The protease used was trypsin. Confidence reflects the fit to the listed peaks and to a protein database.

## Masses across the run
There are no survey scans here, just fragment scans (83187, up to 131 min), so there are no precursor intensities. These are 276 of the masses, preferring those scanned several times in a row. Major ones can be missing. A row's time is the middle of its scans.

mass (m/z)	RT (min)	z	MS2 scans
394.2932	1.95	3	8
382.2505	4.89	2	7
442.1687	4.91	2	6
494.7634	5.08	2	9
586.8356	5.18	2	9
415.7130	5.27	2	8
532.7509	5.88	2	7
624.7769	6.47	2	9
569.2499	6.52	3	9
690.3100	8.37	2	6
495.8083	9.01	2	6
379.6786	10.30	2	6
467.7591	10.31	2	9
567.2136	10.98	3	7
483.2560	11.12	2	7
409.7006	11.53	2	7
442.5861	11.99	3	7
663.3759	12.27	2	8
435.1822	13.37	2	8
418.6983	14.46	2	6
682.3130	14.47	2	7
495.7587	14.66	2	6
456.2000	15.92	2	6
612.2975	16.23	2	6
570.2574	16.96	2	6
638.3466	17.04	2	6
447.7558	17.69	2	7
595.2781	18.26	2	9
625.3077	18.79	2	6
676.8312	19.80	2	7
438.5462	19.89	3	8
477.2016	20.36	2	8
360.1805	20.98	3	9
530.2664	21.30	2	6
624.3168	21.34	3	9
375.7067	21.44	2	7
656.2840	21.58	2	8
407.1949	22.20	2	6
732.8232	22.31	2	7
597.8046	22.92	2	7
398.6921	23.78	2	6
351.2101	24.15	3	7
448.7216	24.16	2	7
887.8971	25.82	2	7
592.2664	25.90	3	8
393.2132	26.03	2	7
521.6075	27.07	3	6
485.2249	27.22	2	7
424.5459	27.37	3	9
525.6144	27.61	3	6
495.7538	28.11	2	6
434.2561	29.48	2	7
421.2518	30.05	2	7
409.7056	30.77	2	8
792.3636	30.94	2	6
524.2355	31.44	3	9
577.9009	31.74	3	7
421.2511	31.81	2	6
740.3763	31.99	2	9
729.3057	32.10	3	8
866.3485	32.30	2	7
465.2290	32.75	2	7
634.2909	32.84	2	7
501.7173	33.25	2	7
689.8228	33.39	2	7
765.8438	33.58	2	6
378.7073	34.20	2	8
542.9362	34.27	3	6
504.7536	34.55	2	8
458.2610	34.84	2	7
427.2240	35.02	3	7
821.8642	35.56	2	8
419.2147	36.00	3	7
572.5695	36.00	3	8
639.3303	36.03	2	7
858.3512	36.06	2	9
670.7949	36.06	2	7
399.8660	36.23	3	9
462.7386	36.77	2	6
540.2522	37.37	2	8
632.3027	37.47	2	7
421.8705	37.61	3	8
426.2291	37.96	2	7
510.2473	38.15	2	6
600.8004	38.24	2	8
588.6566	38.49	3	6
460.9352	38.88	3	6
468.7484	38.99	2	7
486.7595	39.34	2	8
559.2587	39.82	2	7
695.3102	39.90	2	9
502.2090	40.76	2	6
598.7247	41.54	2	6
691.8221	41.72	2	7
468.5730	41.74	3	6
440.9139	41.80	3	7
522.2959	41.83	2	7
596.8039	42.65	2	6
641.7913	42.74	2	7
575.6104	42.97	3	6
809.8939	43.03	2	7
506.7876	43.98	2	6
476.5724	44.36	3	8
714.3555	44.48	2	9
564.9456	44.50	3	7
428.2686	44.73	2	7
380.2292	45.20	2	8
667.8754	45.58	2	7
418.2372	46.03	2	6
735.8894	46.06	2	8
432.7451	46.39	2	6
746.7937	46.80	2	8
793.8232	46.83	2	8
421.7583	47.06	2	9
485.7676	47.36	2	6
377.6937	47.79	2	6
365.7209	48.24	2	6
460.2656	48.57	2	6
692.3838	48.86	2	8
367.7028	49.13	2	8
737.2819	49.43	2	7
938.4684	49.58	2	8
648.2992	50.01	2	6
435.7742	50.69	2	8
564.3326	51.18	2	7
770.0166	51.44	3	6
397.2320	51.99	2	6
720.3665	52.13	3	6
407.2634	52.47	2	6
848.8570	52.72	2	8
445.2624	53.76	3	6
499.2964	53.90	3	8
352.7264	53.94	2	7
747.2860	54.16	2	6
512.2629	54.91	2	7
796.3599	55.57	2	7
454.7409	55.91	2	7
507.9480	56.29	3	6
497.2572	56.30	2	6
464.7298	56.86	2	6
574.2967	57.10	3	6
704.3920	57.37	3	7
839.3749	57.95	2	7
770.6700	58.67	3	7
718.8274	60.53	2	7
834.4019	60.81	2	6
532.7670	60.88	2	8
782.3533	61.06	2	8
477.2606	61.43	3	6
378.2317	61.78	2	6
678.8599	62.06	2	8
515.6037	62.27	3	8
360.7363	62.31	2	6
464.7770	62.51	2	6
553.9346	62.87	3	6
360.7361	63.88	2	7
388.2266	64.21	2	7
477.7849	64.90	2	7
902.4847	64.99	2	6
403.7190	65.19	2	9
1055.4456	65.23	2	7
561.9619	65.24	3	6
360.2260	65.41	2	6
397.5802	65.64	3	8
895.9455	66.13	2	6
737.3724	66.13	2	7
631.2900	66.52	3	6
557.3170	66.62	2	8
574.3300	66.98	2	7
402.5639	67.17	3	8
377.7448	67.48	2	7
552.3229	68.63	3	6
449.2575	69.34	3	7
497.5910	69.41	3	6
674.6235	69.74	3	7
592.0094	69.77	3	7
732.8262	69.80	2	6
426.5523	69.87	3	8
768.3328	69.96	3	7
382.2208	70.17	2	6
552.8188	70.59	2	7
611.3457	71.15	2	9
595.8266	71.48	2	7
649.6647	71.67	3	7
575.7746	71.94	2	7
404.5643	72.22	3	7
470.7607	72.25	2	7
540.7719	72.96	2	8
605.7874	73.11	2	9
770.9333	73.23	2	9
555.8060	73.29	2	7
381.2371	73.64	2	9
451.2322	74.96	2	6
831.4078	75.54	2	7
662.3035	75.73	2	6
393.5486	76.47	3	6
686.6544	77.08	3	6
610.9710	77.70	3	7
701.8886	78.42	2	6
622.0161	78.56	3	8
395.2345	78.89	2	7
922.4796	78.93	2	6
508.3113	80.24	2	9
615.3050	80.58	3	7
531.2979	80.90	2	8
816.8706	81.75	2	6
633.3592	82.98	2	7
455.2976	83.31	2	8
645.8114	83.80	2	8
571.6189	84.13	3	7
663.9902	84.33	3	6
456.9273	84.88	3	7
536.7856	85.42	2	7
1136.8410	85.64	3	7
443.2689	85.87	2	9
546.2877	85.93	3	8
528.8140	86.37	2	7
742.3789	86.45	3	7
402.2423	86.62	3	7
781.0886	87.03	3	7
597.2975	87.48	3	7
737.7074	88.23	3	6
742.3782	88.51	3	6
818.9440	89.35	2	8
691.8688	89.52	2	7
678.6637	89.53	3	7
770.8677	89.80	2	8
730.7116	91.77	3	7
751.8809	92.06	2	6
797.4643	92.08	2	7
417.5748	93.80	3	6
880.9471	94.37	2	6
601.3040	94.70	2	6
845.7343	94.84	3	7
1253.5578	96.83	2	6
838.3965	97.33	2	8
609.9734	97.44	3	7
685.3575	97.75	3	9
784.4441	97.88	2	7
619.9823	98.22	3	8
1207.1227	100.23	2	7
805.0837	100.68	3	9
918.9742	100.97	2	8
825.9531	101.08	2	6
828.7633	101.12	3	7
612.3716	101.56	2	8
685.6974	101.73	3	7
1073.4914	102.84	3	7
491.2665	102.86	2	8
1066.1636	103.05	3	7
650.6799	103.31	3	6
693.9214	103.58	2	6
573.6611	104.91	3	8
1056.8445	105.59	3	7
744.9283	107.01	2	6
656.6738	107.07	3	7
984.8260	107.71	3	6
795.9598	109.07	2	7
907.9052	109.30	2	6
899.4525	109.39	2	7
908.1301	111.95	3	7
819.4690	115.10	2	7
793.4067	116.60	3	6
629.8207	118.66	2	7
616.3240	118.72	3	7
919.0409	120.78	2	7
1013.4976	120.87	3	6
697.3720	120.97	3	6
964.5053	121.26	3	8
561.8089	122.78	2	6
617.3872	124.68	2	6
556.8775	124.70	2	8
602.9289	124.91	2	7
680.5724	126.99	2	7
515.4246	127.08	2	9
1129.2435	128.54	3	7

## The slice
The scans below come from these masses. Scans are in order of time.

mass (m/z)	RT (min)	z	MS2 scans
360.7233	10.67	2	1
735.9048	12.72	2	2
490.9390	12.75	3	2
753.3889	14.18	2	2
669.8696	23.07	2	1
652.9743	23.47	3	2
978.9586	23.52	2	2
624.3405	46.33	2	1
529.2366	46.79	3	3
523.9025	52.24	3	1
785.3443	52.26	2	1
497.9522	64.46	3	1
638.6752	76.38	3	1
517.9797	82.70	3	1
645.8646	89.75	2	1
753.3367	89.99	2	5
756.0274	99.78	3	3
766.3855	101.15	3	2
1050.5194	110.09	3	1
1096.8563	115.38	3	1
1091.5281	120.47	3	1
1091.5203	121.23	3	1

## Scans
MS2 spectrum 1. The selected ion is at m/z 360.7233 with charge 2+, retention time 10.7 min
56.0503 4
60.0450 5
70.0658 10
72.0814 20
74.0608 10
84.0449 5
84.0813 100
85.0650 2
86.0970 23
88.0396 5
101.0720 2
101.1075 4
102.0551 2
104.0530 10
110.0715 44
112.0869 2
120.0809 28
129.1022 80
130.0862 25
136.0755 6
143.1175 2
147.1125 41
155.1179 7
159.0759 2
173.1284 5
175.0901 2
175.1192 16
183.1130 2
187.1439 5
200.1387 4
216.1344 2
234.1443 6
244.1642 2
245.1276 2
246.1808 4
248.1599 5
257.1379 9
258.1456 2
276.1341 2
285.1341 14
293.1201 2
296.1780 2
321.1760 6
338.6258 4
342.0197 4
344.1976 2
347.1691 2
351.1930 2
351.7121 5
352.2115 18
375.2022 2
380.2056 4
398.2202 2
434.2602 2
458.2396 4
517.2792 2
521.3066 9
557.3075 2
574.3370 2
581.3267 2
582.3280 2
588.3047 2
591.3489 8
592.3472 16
Ions assigned: 147.1125 y1 +K, 246.1808 y2 +V, 521.3066 y5 +AGF, 592.3472 y6 +A, 200.1387 b2 +KA, 574.3370 b6, 129.1022 y1-H2O, 130.0862 y1-NH3, 183.1130 b2-NH3, 458.2396 b5-NH3, 557.3075 b6-NH3, 101.1075 a1, 352.2115 precursor-NH3²⁺, 276.1341 internal AGF, 347.1691 internal AAGF, 375.2022 internal AGFV, 72.0814 immonium V, 84.0813 immonium K-NH3, 120.0809 immonium F
Potential peptides:
#1 KAAGFVK (confidence 55%)

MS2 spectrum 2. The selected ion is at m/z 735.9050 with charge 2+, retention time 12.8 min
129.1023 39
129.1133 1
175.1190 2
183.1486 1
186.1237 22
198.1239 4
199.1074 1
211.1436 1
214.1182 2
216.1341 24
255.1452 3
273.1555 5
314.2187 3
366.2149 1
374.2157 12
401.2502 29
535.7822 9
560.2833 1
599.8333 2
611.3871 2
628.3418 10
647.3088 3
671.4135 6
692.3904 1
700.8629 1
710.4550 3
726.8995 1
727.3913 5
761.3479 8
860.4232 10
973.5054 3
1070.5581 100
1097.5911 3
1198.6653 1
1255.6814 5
Ions assigned: 175.1190 y1 +R, 374.2157 y4 +AAG, 560.2833 y6 +AD, 647.3088 y7 +S, 761.3479 y8 +N, 860.4232 y9 +V, 973.5054 y10 +I, 1070.5581 y11 +P, 535.7822 y11²⁺, 1198.6653 y12 +K, 599.8333 y12²⁺, 1255.6814 y13 +G, 628.3418 y13²⁺, 692.3904 y14²⁺ +K, 216.1341 b2 +SK, 273.1555 b3 +G, 401.2502 b4 +K, 611.3871 b6 +PI, 710.4550 b7 +V, 1097.5911 b11, 198.1239 b2-H2O, 199.1074 b2-NH3, 255.1452 b3-H2O, 726.8995 precursor-H2O²⁺, 727.3913 precursor-NH3²⁺, 183.1486 internal PI-CO, 186.1237 internal KG, 211.1436 internal PI, 214.1182 internal VN, 314.2187 internal KGK, 129.1133 immonium R
Potential peptides:
#1 SKGKPIVNSADAAGR (confidence 99%)

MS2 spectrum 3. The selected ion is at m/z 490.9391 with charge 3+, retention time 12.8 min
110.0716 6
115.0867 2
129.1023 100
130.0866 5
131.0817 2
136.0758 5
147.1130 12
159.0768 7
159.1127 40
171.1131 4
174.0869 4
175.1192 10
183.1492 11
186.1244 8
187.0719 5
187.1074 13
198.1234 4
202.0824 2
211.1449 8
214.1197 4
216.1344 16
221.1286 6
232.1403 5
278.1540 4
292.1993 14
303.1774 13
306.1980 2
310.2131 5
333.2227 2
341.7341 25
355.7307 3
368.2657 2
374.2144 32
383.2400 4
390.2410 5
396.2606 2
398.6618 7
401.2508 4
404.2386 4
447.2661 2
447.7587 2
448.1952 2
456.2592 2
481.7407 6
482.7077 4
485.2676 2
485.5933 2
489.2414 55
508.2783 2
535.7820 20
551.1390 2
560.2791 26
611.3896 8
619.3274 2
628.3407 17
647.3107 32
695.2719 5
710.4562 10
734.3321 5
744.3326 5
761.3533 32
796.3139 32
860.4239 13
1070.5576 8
The same neutral mass as scan 2, in a different charge state and at about the same time. Shared peaks include that scan's y4, y6, y7, y8, y9, y11, y11²⁺ and y13²⁺.
Ions assigned: 175.1192 y1 +R, 232.1403 y2 +G, 303.1774 y3 +A, 374.2144 y4 +A, 489.2414 y5 +D, 560.2791 y6 +A, 647.3107 y7 +S, 761.3533 y8 +N, 860.4239 y9 +V, 1070.5576 y11 +PI, 535.7820 y11²⁺, 628.3407 y13²⁺ +GK, 216.1344 b2 +SK, 401.2508 b4 +GK, 611.3896 b6 +PI, 306.1980 b6²⁺, 710.4562 b7 +V, 355.7307 b7²⁺, 744.3326 y8-NH3, 198.1234 b2-H2O, 383.2400 b4-H2O, 404.2386 b8-NH3²⁺, 447.2661 b9-H2O²⁺, 447.7587 b9-NH3²⁺, 485.2676 precursor-NH3³⁺, 131.0817 internal SA-CO, 159.0768 internal SA, 174.0869 internal NS-CO, 183.1492 internal PI-CO, 186.1244 internal KG, 187.0719 internal AD, 202.0824 internal NS, 211.1449 internal PI, 214.1197 internal VN, 310.2131 internal PIV, 396.2606 internal GKPI
Potential peptides:
#1 SKGKPIVNSADAAGR (confidence 99%)

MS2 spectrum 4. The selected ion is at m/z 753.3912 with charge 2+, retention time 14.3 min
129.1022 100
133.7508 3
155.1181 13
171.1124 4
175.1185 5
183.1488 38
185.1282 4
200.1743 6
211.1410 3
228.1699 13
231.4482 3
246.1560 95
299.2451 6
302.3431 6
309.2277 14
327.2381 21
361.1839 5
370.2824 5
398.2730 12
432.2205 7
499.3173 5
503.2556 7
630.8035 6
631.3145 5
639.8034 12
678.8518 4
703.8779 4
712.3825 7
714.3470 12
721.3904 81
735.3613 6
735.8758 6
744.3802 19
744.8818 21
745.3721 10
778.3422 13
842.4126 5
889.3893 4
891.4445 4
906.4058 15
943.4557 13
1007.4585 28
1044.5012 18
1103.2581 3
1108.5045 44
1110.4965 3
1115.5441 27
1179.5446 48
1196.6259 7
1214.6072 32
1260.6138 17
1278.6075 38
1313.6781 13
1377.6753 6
Ions assigned: 175.1185 y1 +R, 246.1560 y2 +A, 361.1839 y3 +D, 432.2205 y4 +A, 503.2556 y5 +A, 631.3145 y6 +Q, 778.3422 y7 +M(+15.99), 906.4058 y8 +Q, 1007.4585 y9 +T, 1108.5045 y10 +T, 1179.5446 y11 +A, 1278.6075 y12 +V, 639.8034 y12²⁺, 1377.6753 y13 +V, 228.1699 b2 +KV, 327.2381 b3 +V, 398.2730 b4 +A, 499.3173 b5 +T, 1260.6138 b12, 714.3470 y7-CH4SO, 842.4126 y8-CH4SO, 889.3893 y8-NH3, 943.4557 y9-CH4SO, 1044.5012 y10-CH4SO, 1115.5441 y11-CH4SO, 1214.6072 y12-CH4SO, 630.8035 y12-H2O²⁺, 1313.6781 y13-CH4SO, 211.1410 b2-NH3, 309.2277 b3-H2O, 1196.6259 b12-CH4SO, 200.1743 a2, 299.2451 a3, 370.2824 a4, 721.3904 precursor-CH4SO²⁺, 744.3802 precursor-H2O²⁺, 744.8818 precursor-NH3²⁺, 171.1124 internal VA
Potential peptides:
#1 KVVATTQM(+15.99)QAADAR (confidence 99%)

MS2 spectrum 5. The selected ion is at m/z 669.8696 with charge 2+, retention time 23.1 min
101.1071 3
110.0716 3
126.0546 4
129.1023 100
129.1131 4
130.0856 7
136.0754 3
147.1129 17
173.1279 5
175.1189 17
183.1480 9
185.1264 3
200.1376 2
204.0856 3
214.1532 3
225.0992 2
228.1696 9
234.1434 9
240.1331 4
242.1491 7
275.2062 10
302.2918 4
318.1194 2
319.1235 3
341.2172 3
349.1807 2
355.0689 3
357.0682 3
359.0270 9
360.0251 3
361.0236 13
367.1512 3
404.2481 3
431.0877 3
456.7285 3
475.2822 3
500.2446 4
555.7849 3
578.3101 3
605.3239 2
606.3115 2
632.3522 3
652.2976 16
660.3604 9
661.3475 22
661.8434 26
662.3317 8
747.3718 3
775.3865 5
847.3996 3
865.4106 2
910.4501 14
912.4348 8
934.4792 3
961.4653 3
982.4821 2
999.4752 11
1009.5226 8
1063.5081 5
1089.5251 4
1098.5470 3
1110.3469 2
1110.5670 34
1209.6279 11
Ions assigned: 147.1129 y1 +K, 275.2062 y2 +K, 404.2481 y3 +E, 632.3522 y5 +EV, 910.4501 y7 +YD, 1009.5226 y8 +V, 1110.5670 y9 +T, 555.7849 y9²⁺, 1209.6279 y10 +V, 605.3239 y10²⁺, 228.1696 b2 +KV, 934.4792 b8, 129.1023 y1-H2O, 130.0856 y1-NH3, 101.1071 a1, 660.3604 precursor-H2O²⁺, 136.0754 immonium Y
Potential peptides:
#1 KVTVYDEVEKK at M+1 (confidence 99%)

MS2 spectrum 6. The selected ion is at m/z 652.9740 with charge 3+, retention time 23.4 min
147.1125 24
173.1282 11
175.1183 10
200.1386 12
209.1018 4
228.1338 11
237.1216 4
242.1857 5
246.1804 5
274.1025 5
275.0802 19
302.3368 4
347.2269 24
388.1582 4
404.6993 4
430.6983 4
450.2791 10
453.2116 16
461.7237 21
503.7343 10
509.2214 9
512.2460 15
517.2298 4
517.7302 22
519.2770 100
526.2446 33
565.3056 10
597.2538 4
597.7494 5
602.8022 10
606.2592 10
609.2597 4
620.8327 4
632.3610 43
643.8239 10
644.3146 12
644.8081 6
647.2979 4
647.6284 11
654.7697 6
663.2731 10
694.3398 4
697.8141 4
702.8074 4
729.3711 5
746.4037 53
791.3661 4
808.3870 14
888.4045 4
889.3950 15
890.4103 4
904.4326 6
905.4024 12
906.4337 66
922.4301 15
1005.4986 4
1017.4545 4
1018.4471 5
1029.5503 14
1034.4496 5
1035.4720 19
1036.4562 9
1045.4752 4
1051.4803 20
Ions assigned: 147.1125 y1 +K, 246.1804 y2 +V, 347.2269 y3 +T, 519.2770 y5 +GD, 632.3610 y6 +I, 746.4037 y7 +N, 906.4337 y8 +C(+57.02), 1035.4720 y9 +E, 242.1857 b2 +LK, 450.2791 b4 +AH, 565.3056 b5 +D, 694.3398 b6 +E, 808.3870 b7 +N, 404.6993 b7²⁺, 922.4301 b8 +N, 461.7237 b8²⁺, 1051.4803 b9 +E, 526.2446 b9²⁺, 606.2592 b10²⁺ +C(+57.02), 663.2731 b11²⁺ +N, 729.3711 y7-NH3, 889.3950 y8-NH3, 1017.4545 y9-H2O, 1018.4471 y9-NH3, 791.3661 b7-NH3, 904.4326 b8-H2O, 905.4024 b8-NH3, 453.2116 b8-NH3²⁺, 1034.4496 b9-NH3, 517.2298 b9-H2O²⁺, 517.7302 b9-NH3²⁺, 597.2538 b10-H2O²⁺, 597.7494 b10-NH3²⁺, 654.7697 b11-NH3²⁺, 647.2979 precursor-NH3³⁺, 200.1386 internal KA, 209.1018 internal AH, 228.1338 internal NI, 274.1025 internal GDT, 275.0802 internal C(+57.02)N
Potential peptides:
#1 LKAHDENNEC(+57.02)NIGDTVK (confidence 99%)

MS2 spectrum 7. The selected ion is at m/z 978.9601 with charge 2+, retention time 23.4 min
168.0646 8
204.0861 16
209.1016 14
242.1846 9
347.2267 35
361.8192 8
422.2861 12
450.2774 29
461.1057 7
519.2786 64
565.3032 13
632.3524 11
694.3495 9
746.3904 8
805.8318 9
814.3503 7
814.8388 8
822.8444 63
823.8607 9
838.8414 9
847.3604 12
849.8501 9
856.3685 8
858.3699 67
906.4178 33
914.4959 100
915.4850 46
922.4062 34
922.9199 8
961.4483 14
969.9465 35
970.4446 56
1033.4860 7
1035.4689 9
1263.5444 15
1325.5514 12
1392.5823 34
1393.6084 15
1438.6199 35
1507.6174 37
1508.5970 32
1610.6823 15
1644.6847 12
Same neutral mass as scan 6, in a different charge state and at about the same time. The peaks in common include scan 6's b5, b6, y3, y5, y6, y7, y8 and y9.
Ions assigned: 347.2267 y3 +TVK, 519.2786 y5 +GD, 632.3524 y6 +I, 746.3904 y7 +N, 906.4178 y8 +C(+57.02), 1035.4689 y9 +E, 1263.5444 y11 +NN, 1392.5823 y12 +E, 1507.6174 y13 +D, 1644.6847 y14 +H, 822.8444 y14²⁺, 858.3699 y15²⁺ +A, 922.4062 y16²⁺ +K, 242.1846 b2 +LK, 450.2774 b4 +AH, 565.3032 b5 +D, 694.3495 b6 +E, 1325.5514 b11, 1438.6199 b12 +I, 1610.6823 b14 +GD, 805.8318 b14²⁺, 856.3685 b15²⁺ +T, 814.3503 y14-NH3²⁺, 849.8501 y15-NH3²⁺, 1033.4860 b9-H2O, 847.3604 b15-H2O²⁺, 422.2861 a4, 969.9465 precursor-H2O²⁺, 970.4446 precursor-NH3²⁺, 209.1016 internal AH
Potential peptides:
#1 LKAHDENNEC(+57.02)NIGDTVK (confidence 99%)

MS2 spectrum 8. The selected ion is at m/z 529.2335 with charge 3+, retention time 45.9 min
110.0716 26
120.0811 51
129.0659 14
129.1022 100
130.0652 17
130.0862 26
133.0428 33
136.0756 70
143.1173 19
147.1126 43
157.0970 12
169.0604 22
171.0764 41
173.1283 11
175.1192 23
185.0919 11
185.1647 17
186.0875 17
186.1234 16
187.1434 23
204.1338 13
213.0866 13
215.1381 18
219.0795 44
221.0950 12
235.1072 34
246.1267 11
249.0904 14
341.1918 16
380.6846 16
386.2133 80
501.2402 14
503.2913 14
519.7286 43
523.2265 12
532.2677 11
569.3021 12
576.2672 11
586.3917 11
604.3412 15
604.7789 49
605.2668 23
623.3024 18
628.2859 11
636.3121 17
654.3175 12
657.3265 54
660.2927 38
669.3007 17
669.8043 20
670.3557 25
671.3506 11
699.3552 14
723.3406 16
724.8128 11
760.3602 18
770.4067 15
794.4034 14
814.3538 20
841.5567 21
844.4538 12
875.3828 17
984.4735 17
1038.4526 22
Ions assigned: 147.1126 y1 +K, 623.3024 y5, 760.3602 y6 +H, 380.6846 y6²⁺, 875.3828 y7 +D, 1038.4526 y8 +Y, 519.7286 y8²⁺, 576.2672 y9²⁺ +I, 604.7789 y10²⁺ +G, 669.3007 y11²⁺ +E, 249.0904 b2 +M(+15.99)T, 129.1022 y1-H2O, 130.0862 y1-NH3, 660.2927 y11-H2O²⁺, 185.0919 b2-CH4SO, 221.0950 a2, 523.2265 precursor-H2O³⁺, 110.0716 immonium H, 120.0811 immonium F, 136.0756 immonium Y, 669.8043 y11²⁺ isotope
Potential peptides:
#1 M(+15.99)TEGIYDHAEFEK (confidence 99%)
Probable second peptide in the scan: SHTAGSLC(+57.02)IGVDPNR (3+), giving 175.1192 y1, 386.2133 y3, 501.2402 y4, 654.3175 b7, 657.3265 y6, 814.3538 b8

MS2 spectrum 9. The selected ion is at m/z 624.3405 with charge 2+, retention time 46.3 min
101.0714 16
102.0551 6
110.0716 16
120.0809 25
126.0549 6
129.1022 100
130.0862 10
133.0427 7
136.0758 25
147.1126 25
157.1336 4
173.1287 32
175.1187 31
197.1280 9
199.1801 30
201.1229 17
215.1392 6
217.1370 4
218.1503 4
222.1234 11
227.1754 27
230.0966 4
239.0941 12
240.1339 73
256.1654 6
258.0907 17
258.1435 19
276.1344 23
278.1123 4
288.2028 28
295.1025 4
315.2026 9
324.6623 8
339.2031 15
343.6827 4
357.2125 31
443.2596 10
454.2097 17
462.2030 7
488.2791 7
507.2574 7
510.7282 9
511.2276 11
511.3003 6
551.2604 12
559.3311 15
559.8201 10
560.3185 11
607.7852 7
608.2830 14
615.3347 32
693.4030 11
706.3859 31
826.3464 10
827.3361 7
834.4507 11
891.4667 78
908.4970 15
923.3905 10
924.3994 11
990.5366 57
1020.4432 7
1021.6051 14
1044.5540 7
Ions assigned: 175.1187 y1 +R, 288.2028 y2 +I, 488.2791 y4 +AE, 706.3859 y6 +FA, 834.4507 y7 +Q, 891.4667 y8 +G, 990.5366 y9 +V, 559.8201 y10²⁺ +K, 258.1435 b2 +EK, 357.2125 b3 +V, 240.1339 b2-H2O, 339.2031 b3-H2O, 102.0551 a1, 615.3347 precursor-H2O²⁺, 276.1344 internal QF, 101.0714 immonium Q, 120.0809 immonium F, 560.3185 y10²⁺ isotope
Potential peptides:
#1 EKVGQFAAEIR (confidence 99%)

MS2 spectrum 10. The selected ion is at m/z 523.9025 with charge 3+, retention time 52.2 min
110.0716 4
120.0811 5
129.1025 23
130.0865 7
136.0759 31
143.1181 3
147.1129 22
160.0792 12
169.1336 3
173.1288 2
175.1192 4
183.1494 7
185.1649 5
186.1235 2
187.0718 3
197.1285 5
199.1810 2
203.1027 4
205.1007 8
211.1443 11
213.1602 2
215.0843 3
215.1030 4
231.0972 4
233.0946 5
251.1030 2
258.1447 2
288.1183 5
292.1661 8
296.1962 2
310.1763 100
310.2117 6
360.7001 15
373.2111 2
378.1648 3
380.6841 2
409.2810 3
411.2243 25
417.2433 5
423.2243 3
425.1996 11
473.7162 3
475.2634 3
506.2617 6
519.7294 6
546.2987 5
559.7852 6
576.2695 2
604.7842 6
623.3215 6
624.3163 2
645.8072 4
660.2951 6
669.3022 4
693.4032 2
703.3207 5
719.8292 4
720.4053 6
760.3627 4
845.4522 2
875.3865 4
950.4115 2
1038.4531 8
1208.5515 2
Compared with scan 8, this peptide measures about 15.99 Da lighter. Shared peaks include that scan's y6, y6²⁺, y7, y8, y8²⁺, y9²⁺, y10²⁺ and y11²⁺. Shifted by that mass: scan 8's b2 to 233.0946.
Ions assigned: 147.1129 y1 +K, 423.2243 y3 +FE, 760.3627 y6 +HAE, 380.6841 y6²⁺, 875.3865 y7 +D, 1038.4531 y8 +Y, 519.7294 y8²⁺, 576.2695 y9²⁺ +I, 1208.5515 y10 +G, 604.7842 y10²⁺, 669.3022 y11²⁺ +E, 719.8292 y12²⁺ +T, 233.0946 b2 +MT, 129.1025 y1-H2O, 130.0865 y1-NH3, 258.1447 y2-H2O, 660.2951 y11-H2O²⁺, 215.0843 b2-H2O, 205.1007 a2, 288.1183 internal TEG, 110.0716 immonium H, 120.0811 immonium F, 136.0759 immonium Y
Potential peptides:
#1 MTEGIYDHAEFEK (confidence 99%)

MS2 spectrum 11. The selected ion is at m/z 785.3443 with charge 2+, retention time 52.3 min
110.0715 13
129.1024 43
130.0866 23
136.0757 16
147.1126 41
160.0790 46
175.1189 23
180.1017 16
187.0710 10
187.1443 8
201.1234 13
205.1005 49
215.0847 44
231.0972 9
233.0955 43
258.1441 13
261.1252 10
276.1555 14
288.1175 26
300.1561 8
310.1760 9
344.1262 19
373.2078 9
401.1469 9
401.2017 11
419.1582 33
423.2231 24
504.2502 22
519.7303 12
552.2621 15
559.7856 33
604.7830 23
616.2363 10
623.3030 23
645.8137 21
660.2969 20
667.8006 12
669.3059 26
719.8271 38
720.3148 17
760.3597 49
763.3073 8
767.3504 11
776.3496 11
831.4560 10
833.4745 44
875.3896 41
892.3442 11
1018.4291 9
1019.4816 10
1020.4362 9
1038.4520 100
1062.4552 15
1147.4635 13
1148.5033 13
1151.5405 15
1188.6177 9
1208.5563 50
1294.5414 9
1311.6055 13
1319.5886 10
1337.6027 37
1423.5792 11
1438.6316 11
Same neutral mass as scan 10, in a different charge state and at about the same time. Shared peaks include that scan's y6, y7, y8, y8²⁺, y10, y10²⁺, y11²⁺ and y12²⁺.
Ions assigned: 147.1126 y1 +K, 276.1555 y2 +E, 423.2231 y3 +F, 552.2621 y4 +E, 623.3030 y5 +A, 760.3597 y6 +H, 875.3896 y7 +D, 1038.4520 y8 +Y, 519.7303 y8²⁺, 1151.5405 y9 +I, 1208.5563 y10 +G, 604.7830 y10²⁺, 1337.6027 y11 +E, 669.3059 y11²⁺, 719.8271 y12²⁺ +T, 233.0955 b2 +MT, 419.1582 b4 +EG, 1018.4291 b9, 1147.4635 b10 +E, 1294.5414 b11 +F, 1423.5792 b12 +E, 129.1024 y1-H2O, 130.0866 y1-NH3, 258.1441 y2-H2O, 1020.4362 y8-H2O, 1319.5886 y11-H2O, 660.2969 y11-H2O²⁺, 215.0847 b2-H2O, 344.1262 b3-H2O, 401.1469 b4-H2O, 205.1005 a2, 776.3496 precursor-H2O²⁺, 187.0710 internal EG, 231.0972 internal TE, 288.1175 internal TEG, 300.1561 internal EGI, 401.2017 internal TEGI, 110.0715 immonium H, 136.0757 immonium Y
Potential peptides:
#1 MTEGIYDHAEFEK (confidence 90%)

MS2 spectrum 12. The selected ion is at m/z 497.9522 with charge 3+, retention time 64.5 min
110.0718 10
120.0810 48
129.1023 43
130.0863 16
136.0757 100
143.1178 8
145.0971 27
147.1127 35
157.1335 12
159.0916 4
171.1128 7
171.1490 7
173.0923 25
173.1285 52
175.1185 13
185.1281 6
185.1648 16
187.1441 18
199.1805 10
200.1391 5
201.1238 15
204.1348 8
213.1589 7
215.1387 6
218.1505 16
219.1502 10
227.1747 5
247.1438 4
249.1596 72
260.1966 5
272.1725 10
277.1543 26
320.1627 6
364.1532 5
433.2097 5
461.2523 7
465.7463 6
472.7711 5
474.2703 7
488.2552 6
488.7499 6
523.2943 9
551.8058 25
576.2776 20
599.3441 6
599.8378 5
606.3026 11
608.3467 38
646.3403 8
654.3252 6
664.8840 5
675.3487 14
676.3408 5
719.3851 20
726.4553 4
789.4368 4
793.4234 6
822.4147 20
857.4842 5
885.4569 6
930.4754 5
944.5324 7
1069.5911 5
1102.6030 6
Ions assigned: 147.1127 y1 +K, 218.1505 y2 +A, 726.4553 y7, 944.5324 y9 +SM, 472.7711 y9²⁺, 523.2943 y10²⁺ +T, 1102.6030 y11 +G, 551.8058 y11²⁺, 608.3467 y12²⁺ +L, 664.8840 y13²⁺ +L, 277.1543 b2 +YL, 129.1023 y1-H2O, 130.0863 y1-NH3, 200.1391 y2-H2O, 201.1238 y2-NH3, 599.3441 y12-H2O²⁺, 599.8378 y12-NH3²⁺, 488.2552 b9-H2O²⁺, 488.7499 b9-NH3²⁺, 249.1596 a2, 143.1178 internal LG-CO, 157.1335 internal AI-CO, 171.1128 internal LG, 185.1281 internal AI, 199.1805 internal LL-CO, 227.1747 internal LL, 136.0757 immonium Y
Potential peptides:
#1 YLLGTSMARPAIAK (confidence 99%)

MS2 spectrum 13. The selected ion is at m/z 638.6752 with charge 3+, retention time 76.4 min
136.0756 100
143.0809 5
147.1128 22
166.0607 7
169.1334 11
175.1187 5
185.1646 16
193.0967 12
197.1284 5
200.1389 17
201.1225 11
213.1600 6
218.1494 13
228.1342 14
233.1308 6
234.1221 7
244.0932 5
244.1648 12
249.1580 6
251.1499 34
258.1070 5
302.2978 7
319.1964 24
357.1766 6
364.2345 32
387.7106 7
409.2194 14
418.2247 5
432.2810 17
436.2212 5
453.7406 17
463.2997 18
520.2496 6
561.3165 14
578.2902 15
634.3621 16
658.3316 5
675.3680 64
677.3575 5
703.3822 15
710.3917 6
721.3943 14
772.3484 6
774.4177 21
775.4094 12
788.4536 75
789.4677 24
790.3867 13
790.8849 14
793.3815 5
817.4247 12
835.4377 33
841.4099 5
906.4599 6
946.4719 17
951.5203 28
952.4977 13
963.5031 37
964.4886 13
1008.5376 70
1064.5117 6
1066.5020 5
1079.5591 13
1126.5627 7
Ions assigned: 147.1128 y1 +K, 218.1494 y2 +A, 319.1964 y3 +T, 432.2810 y4 +L, 561.3165 y5 +E, 675.3680 y6 +N, 788.4536 y7 +L, 951.5203 y8 +Y, 1008.5376 y9 +G, 1079.5591 y10 +A, 251.1499 b2 +IH, 364.2345 b3 +I, 463.2997 b4 +V, 634.3621 b7 +GGG, 721.3943 b8 +S, 835.4377 b9 +N, 418.2247 b9²⁺, 453.7406 b10²⁺ +A, 963.5031 b11 +G, 1126.5627 b12 +Y, 677.3575 b14²⁺ +LN, 200.1389 y2-H2O, 201.1225 y2-NH3, 658.3316 y6-NH3, 703.3822 b8-H2O, 817.4247 b9-H2O, 409.2194 b9-H2O²⁺, 946.4719 b11-NH3, 185.1646 internal IV-CO, 213.1600 internal IV, 228.1342 internal LN, 244.0932 internal NE, 357.1766 internal LNE, 136.0756 immonium Y
Potential peptides:
#1 IHIVGGGSNAGYLNELTAK (confidence 99%)

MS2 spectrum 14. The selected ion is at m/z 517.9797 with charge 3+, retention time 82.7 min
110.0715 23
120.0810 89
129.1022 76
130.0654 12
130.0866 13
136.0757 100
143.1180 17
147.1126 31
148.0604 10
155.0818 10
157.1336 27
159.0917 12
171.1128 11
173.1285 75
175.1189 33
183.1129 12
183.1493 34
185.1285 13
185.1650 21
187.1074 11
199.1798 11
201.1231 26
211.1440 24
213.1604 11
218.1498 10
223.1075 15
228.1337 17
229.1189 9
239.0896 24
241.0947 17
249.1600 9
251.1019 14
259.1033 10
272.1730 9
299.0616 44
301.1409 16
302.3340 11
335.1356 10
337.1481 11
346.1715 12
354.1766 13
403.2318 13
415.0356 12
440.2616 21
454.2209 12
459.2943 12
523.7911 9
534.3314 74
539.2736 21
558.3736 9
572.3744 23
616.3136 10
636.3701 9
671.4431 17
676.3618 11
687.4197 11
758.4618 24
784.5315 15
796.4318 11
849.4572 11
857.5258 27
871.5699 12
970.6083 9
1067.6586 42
Ions assigned: 175.1189 y1 +R, 558.3736 y5, 687.4197 y6 +E, 758.4618 y7 +A, 857.5258 y8 +V, 970.6083 y9 +I, 1067.6586 y10 +P, 534.3314 y10²⁺, 228.1337 b2 +IN, 354.1766 b4-H2O
Potential peptides:
#1 INGSIPIVAEAIAKR (confidence 99%)

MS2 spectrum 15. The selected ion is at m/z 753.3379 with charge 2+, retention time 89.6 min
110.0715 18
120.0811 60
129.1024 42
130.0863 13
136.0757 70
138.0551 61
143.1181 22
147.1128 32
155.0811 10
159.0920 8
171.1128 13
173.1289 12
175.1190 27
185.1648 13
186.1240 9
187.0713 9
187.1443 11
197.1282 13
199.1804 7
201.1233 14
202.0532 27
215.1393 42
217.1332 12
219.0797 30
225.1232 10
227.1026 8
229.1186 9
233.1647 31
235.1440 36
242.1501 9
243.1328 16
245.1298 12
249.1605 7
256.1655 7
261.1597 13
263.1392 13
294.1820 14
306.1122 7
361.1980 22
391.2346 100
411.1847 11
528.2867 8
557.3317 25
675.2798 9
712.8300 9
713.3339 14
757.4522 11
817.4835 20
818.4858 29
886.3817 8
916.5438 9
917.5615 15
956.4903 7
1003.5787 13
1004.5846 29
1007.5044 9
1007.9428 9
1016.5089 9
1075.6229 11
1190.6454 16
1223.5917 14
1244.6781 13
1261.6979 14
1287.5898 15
Ions assigned: 147.1128 y1 +K, 294.1820 y2 +F, 391.2346 y3 +P, 956.4903 y8, 1287.5898 y11 +SED, 219.0797 b2 +SM, 306.1122 b3 +S, 129.1024 y1-H2O, 130.0863 y1-NH3, 1223.5917 y11-CH4SO, 120.0811 immonium F
Potential peptides:
#1 SMSEDM(+15.99)GFTIPFK (confidence 99%)

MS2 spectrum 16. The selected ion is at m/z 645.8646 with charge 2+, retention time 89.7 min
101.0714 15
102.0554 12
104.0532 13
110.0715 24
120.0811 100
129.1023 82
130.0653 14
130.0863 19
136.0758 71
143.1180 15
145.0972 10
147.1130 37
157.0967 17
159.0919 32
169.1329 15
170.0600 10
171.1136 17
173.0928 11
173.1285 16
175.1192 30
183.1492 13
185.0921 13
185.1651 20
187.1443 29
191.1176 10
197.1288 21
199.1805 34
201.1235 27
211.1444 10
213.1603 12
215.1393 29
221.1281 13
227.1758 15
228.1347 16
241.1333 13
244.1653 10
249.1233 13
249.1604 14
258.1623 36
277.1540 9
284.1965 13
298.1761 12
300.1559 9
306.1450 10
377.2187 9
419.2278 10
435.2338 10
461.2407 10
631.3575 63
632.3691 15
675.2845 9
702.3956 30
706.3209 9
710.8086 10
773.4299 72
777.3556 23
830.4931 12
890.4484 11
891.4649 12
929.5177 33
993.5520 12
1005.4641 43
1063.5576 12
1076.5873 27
Ions assigned: 175.1192 y1 +R, 435.2338 y3 +PY, 631.3575 y5 +PV, 702.3956 y6 +A, 773.4299 y7 +A, 929.5177 y9 +GV, 1076.5873 y10 +F, 215.1393 b2 +IT, 419.2278 b4 +FG, 197.1288 b2-H2O, 187.1443 a2, 228.1347 internal GVA, 306.1450 internal TFG, 120.0811 immonium F, 136.0758 immonium Y
Potential peptides:
#1 ITFGVAAPVPYR (confidence 99%)

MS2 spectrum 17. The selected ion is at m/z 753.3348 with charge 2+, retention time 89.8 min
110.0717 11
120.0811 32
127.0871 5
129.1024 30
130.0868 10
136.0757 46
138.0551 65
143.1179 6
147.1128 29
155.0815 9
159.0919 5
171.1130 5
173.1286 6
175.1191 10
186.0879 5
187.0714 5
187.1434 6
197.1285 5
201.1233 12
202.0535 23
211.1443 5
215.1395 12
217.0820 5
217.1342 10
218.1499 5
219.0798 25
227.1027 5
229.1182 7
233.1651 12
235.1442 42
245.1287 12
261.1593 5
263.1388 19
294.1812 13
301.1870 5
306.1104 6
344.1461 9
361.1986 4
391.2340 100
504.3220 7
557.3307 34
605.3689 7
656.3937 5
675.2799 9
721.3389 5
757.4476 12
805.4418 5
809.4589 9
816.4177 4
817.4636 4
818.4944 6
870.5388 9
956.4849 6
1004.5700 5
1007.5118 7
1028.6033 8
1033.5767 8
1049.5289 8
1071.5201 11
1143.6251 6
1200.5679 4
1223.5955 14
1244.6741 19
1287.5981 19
The same precursor as scan 15 and at about the same time. Shared peaks include scan 15's b2, b3, y1, y2, y3, y8 and y11.
Ions assigned: 147.1128 y1 +K, 294.1812 y2 +F, 391.2340 y3 +P, 504.3220 y4 +I, 605.3689 y5 +T, 809.4589 y7 +GF, 956.4849 y8 +M(+15.99), 1071.5201 y9 +D, 1200.5679 y10 +E, 1287.5981 y11 +S, 219.0798 b2 +SM, 306.1104 b3 +S, 129.1024 y1-H2O, 130.0868 y1-NH3, 1223.5955 y11-CH4SO, 721.3389 precursor-CH4SO²⁺, 120.0811 immonium F
Potential peptides:
#1 SMSEDM(+15.99)GFTIPFK (confidence 99%)

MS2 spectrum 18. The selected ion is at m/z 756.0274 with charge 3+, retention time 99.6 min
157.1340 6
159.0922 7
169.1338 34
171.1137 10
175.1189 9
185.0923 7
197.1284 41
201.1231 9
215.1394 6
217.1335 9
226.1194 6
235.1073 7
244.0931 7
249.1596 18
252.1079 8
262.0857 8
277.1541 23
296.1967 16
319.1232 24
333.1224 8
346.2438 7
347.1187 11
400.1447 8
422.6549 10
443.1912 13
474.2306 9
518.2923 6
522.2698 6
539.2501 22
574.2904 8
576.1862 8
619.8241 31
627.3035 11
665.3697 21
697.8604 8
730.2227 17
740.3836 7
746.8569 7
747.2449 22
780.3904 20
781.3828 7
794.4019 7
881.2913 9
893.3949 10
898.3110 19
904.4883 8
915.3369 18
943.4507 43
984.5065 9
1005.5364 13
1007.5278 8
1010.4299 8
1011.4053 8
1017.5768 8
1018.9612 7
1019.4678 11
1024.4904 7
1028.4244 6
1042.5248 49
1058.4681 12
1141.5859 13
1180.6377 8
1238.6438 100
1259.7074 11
Ions assigned: 346.2438 y3 +AKK, 518.2923 y5 +GD, 665.3697 y6 +F, 780.3904 y7 +D, 943.4507 y8 +Y, 1042.5248 y9 +V, 1141.5859 y10 +V, 1238.6438 y11 +P, 619.8241 y11²⁺, 347.1187 b2 +C(+57.02)W, 576.1862 b4 +ND, 747.2449 b6 +NG, 915.3369 b8 +PA, 1028.4244 b9 +I, 730.2227 b6-NH3, 898.3110 b8-NH3, 1010.4299 b9-H2O, 1011.4053 b9-NH3, 319.1232 a2, 169.1338 internal PV-CO, 197.1284 internal PV, 226.1194 internal GPA, 244.0931 internal GDA, 296.1967 internal PVV, 574.2904 internal PVVYD, 159.0922 immonium W
Potential peptides:
#1 C(+57.02)WNDNGPAIPVVYDFGDAKK (confidence 99%)

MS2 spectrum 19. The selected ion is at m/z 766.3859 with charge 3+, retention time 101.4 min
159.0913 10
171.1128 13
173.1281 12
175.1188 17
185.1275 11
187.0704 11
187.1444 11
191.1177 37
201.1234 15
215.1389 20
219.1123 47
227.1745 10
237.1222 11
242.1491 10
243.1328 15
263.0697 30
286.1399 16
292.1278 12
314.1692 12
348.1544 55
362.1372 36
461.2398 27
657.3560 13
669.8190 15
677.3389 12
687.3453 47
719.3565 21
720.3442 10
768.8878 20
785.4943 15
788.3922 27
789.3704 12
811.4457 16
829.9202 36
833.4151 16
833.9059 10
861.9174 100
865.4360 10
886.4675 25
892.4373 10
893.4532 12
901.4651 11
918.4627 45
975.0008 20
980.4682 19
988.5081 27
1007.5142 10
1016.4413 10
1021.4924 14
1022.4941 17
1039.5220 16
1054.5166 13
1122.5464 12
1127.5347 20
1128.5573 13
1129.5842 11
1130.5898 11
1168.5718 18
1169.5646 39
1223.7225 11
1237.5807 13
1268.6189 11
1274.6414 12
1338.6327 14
Ions assigned: nothing assigned
Potential peptides: no confident match
Several fragments fit a peptide of similar m/z: FAELLGEVVTDSTEKNLQM(+15.99)R (3+), giving 175.1188 y1, 219.1123 b2, 348.1544 b3, 461.2398 b4, 677.3389 y5, 1237.5807 y10, 1338.6327 y11

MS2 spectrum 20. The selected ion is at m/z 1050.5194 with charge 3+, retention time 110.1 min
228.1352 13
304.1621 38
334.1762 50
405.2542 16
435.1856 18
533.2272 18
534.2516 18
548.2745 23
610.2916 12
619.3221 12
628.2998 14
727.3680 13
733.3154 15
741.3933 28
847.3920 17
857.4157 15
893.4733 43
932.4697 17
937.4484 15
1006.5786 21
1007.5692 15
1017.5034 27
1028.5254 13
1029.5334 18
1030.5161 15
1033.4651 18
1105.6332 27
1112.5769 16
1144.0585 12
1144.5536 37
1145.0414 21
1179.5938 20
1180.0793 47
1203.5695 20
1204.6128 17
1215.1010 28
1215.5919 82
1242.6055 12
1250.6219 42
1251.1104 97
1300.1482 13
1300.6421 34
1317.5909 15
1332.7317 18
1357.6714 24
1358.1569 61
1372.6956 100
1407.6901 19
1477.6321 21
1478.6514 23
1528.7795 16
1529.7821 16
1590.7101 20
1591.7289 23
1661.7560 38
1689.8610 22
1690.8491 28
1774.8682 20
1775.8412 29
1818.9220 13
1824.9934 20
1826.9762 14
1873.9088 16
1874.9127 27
Ions assigned: 304.1621 y2 +ER, 533.2272 y4 +ND, 847.3920 y7 +AKD, 1017.5034 y9 +GI, 1203.5695 y11 +GE, 1317.5909 y12 +N, 1477.6321 y13 +C(+57.02), 1590.7101 y14 +L, 1661.7560 y15 +A, 1774.8682 y16 +I, 1873.9088 y17 +V, 937.4484 y17²⁺, 1029.5334 y19²⁺ +AI, 1144.5536 y21²⁺ +N(+0.98)D, 1180.0793 y22²⁺ +A, 1215.5919 y23²⁺ +A, 1251.1104 y24²⁺ +A, 1300.6421 y25²⁺ +V, 1358.1569 y26²⁺ +D, 1407.6901 y27²⁺ +V, 334.1762 b3 +IGY, 548.2745 b5 +VD, 1250.6219 b25²⁺, 1242.6055 y24-NH3²⁺, 1874.9127 y17 isotope
Potential peptides:
#1 IGYVDVAAAN(+0.98)DAIVIALC(+57.02)NGEGIAKDNDER at M+2 (confidence 85%)

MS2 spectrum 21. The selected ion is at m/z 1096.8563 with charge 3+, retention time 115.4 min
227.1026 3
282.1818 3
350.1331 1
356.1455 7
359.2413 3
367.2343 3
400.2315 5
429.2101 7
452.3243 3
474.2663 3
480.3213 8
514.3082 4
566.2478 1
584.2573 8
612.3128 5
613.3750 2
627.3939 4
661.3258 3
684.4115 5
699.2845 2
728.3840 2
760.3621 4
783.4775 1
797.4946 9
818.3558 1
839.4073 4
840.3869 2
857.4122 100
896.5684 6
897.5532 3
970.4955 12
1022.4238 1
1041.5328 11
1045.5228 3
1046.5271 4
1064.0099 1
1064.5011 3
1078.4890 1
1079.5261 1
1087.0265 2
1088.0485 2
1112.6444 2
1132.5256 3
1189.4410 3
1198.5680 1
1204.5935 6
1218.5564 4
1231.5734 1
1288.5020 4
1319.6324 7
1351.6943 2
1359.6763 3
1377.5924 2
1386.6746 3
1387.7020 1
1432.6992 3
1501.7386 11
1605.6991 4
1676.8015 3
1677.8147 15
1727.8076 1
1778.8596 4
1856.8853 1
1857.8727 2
Ions assigned: 400.2315 y3 +PQR, 612.3128 y5 +PD, 1132.5256 y9, 1676.8015 y14, 1386.6746 b25²⁺, 1677.8147 y14 isotope
Potential peptides:
#1 ALEDPAGPWGDKIMELM(+15.99)NAVDEYIPDPQR at M+2 (confidence 50%)

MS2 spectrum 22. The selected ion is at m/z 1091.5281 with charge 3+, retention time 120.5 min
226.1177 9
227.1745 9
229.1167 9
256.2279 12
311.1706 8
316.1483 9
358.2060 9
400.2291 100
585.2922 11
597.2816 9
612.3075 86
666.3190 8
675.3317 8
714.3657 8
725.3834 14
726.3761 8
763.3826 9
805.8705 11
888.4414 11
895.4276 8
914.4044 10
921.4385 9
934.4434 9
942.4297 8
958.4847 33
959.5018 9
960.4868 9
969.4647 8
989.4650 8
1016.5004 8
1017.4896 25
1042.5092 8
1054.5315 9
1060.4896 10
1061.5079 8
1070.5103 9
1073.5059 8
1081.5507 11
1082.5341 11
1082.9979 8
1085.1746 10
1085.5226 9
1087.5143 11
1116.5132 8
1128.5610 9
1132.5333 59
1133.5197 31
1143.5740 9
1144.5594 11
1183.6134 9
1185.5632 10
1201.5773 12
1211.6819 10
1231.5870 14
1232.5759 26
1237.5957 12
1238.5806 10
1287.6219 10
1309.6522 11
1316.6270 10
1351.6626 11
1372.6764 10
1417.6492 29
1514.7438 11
Ions assigned: 400.2291 y3 +PQR, 612.3075 y5 +PD, 725.3834 y6 +I, 888.4414 y7 +Y, 1017.4896 y8 +E, 1132.5333 y9 +D, 1231.5870 y10 +V, 1417.6492 y12 +N(+0.98)A, 597.2816 b6, 1237.5957 b12, 805.8705 b15²⁺ +IME, 1070.5103 b20²⁺, 1073.5059 y18-NH3²⁺, 1061.5079 b20-H2O²⁺, 1085.1746 precursor-H2O³⁺, 1085.5226 precursor-NH3³⁺, 226.1177 internal PQ
Potential peptides:
#1 ALEDPAGPWGDKIMELMN(+0.98)AVDEYIPDPQR at M+1 (confidence 70%)
#2 ALEDPAGPWGDKIMELMNAVDEYIPDPQR at M+2 (confidence 15%)
Deamidation and a 13C precursor both add about 1 Da.

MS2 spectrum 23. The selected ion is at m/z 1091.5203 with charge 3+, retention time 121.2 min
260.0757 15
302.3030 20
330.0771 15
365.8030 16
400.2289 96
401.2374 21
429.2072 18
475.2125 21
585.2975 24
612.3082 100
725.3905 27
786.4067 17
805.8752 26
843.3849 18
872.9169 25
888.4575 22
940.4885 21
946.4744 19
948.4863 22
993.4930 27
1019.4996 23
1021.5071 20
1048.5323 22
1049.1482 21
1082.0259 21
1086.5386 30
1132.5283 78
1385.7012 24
Ions assigned: 400.2289 y3 +PQR, 612.3082 y5 +PD, 725.3905 y6 +I, 888.4575 y7 +Y, 1132.5283 y9 +DE, 1082.0259 y18²⁺, 805.8752 b15²⁺
Potential peptides:
#1 ALEDPAGPWGDKIMELMDAVDEYIPDPQR at M+1 (confidence 45%)
#2 ALEDPAGPWGDKIMELMNAVDEYIPDPQR at M+2 (confidence 25%)
#3 ALEDPAGPWGDKIMELMN(+0.98)AVDEYIPDPQR at M+1 (confidence 20%)

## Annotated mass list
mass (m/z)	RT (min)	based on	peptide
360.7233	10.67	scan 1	KAAGFVK (uncertain)
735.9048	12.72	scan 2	SKGKPIVNSADAAGR
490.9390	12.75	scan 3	SKGKPIVNSADAAGR
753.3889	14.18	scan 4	KVVATTQM(+15.99)QAADAR
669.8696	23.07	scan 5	KVTVYDEVEKK at M+1
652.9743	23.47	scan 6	LKAHDENNEC(+57.02)NIGDTVK
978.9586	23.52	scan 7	LKAHDENNEC(+57.02)NIGDTVK
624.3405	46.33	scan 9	EKVGQFAAEIR
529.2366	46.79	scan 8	M(+15.99)TEGIYDHAEFEK
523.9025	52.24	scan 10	MTEGIYDHAEFEK
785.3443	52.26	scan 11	MTEGIYDHAEFEK
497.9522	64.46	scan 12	YLLGTSMARPAIAK
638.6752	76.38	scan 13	IHIVGGGSNAGYLNELTAK
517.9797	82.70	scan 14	INGSIPIVAEAIAKR
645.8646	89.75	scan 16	ITFGVAAPVPYR
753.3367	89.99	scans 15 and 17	SMSEDM(+15.99)GFTIPFK
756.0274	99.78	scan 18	C(+57.02)WNDNGPAIPVVYDFGDAKK
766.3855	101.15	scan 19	unknown
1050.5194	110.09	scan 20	IGYVDVAAAN(+0.98)DAIVIALC(+57.02)NGEGIAKDNDER at M+2
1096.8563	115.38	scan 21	ALEDPAGPWGDKIMELM(+15.99)NAVDEYIPDPQR at M+2 (uncertain)
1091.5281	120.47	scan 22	ALEDPAGPWGDKIMELMN(+0.98)AVDEYIPDPQR at M+1 (uncertain)
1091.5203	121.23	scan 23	ALEDPAGPWGDKIMELMDAVDEYIPDPQR at M+1 (only a guess)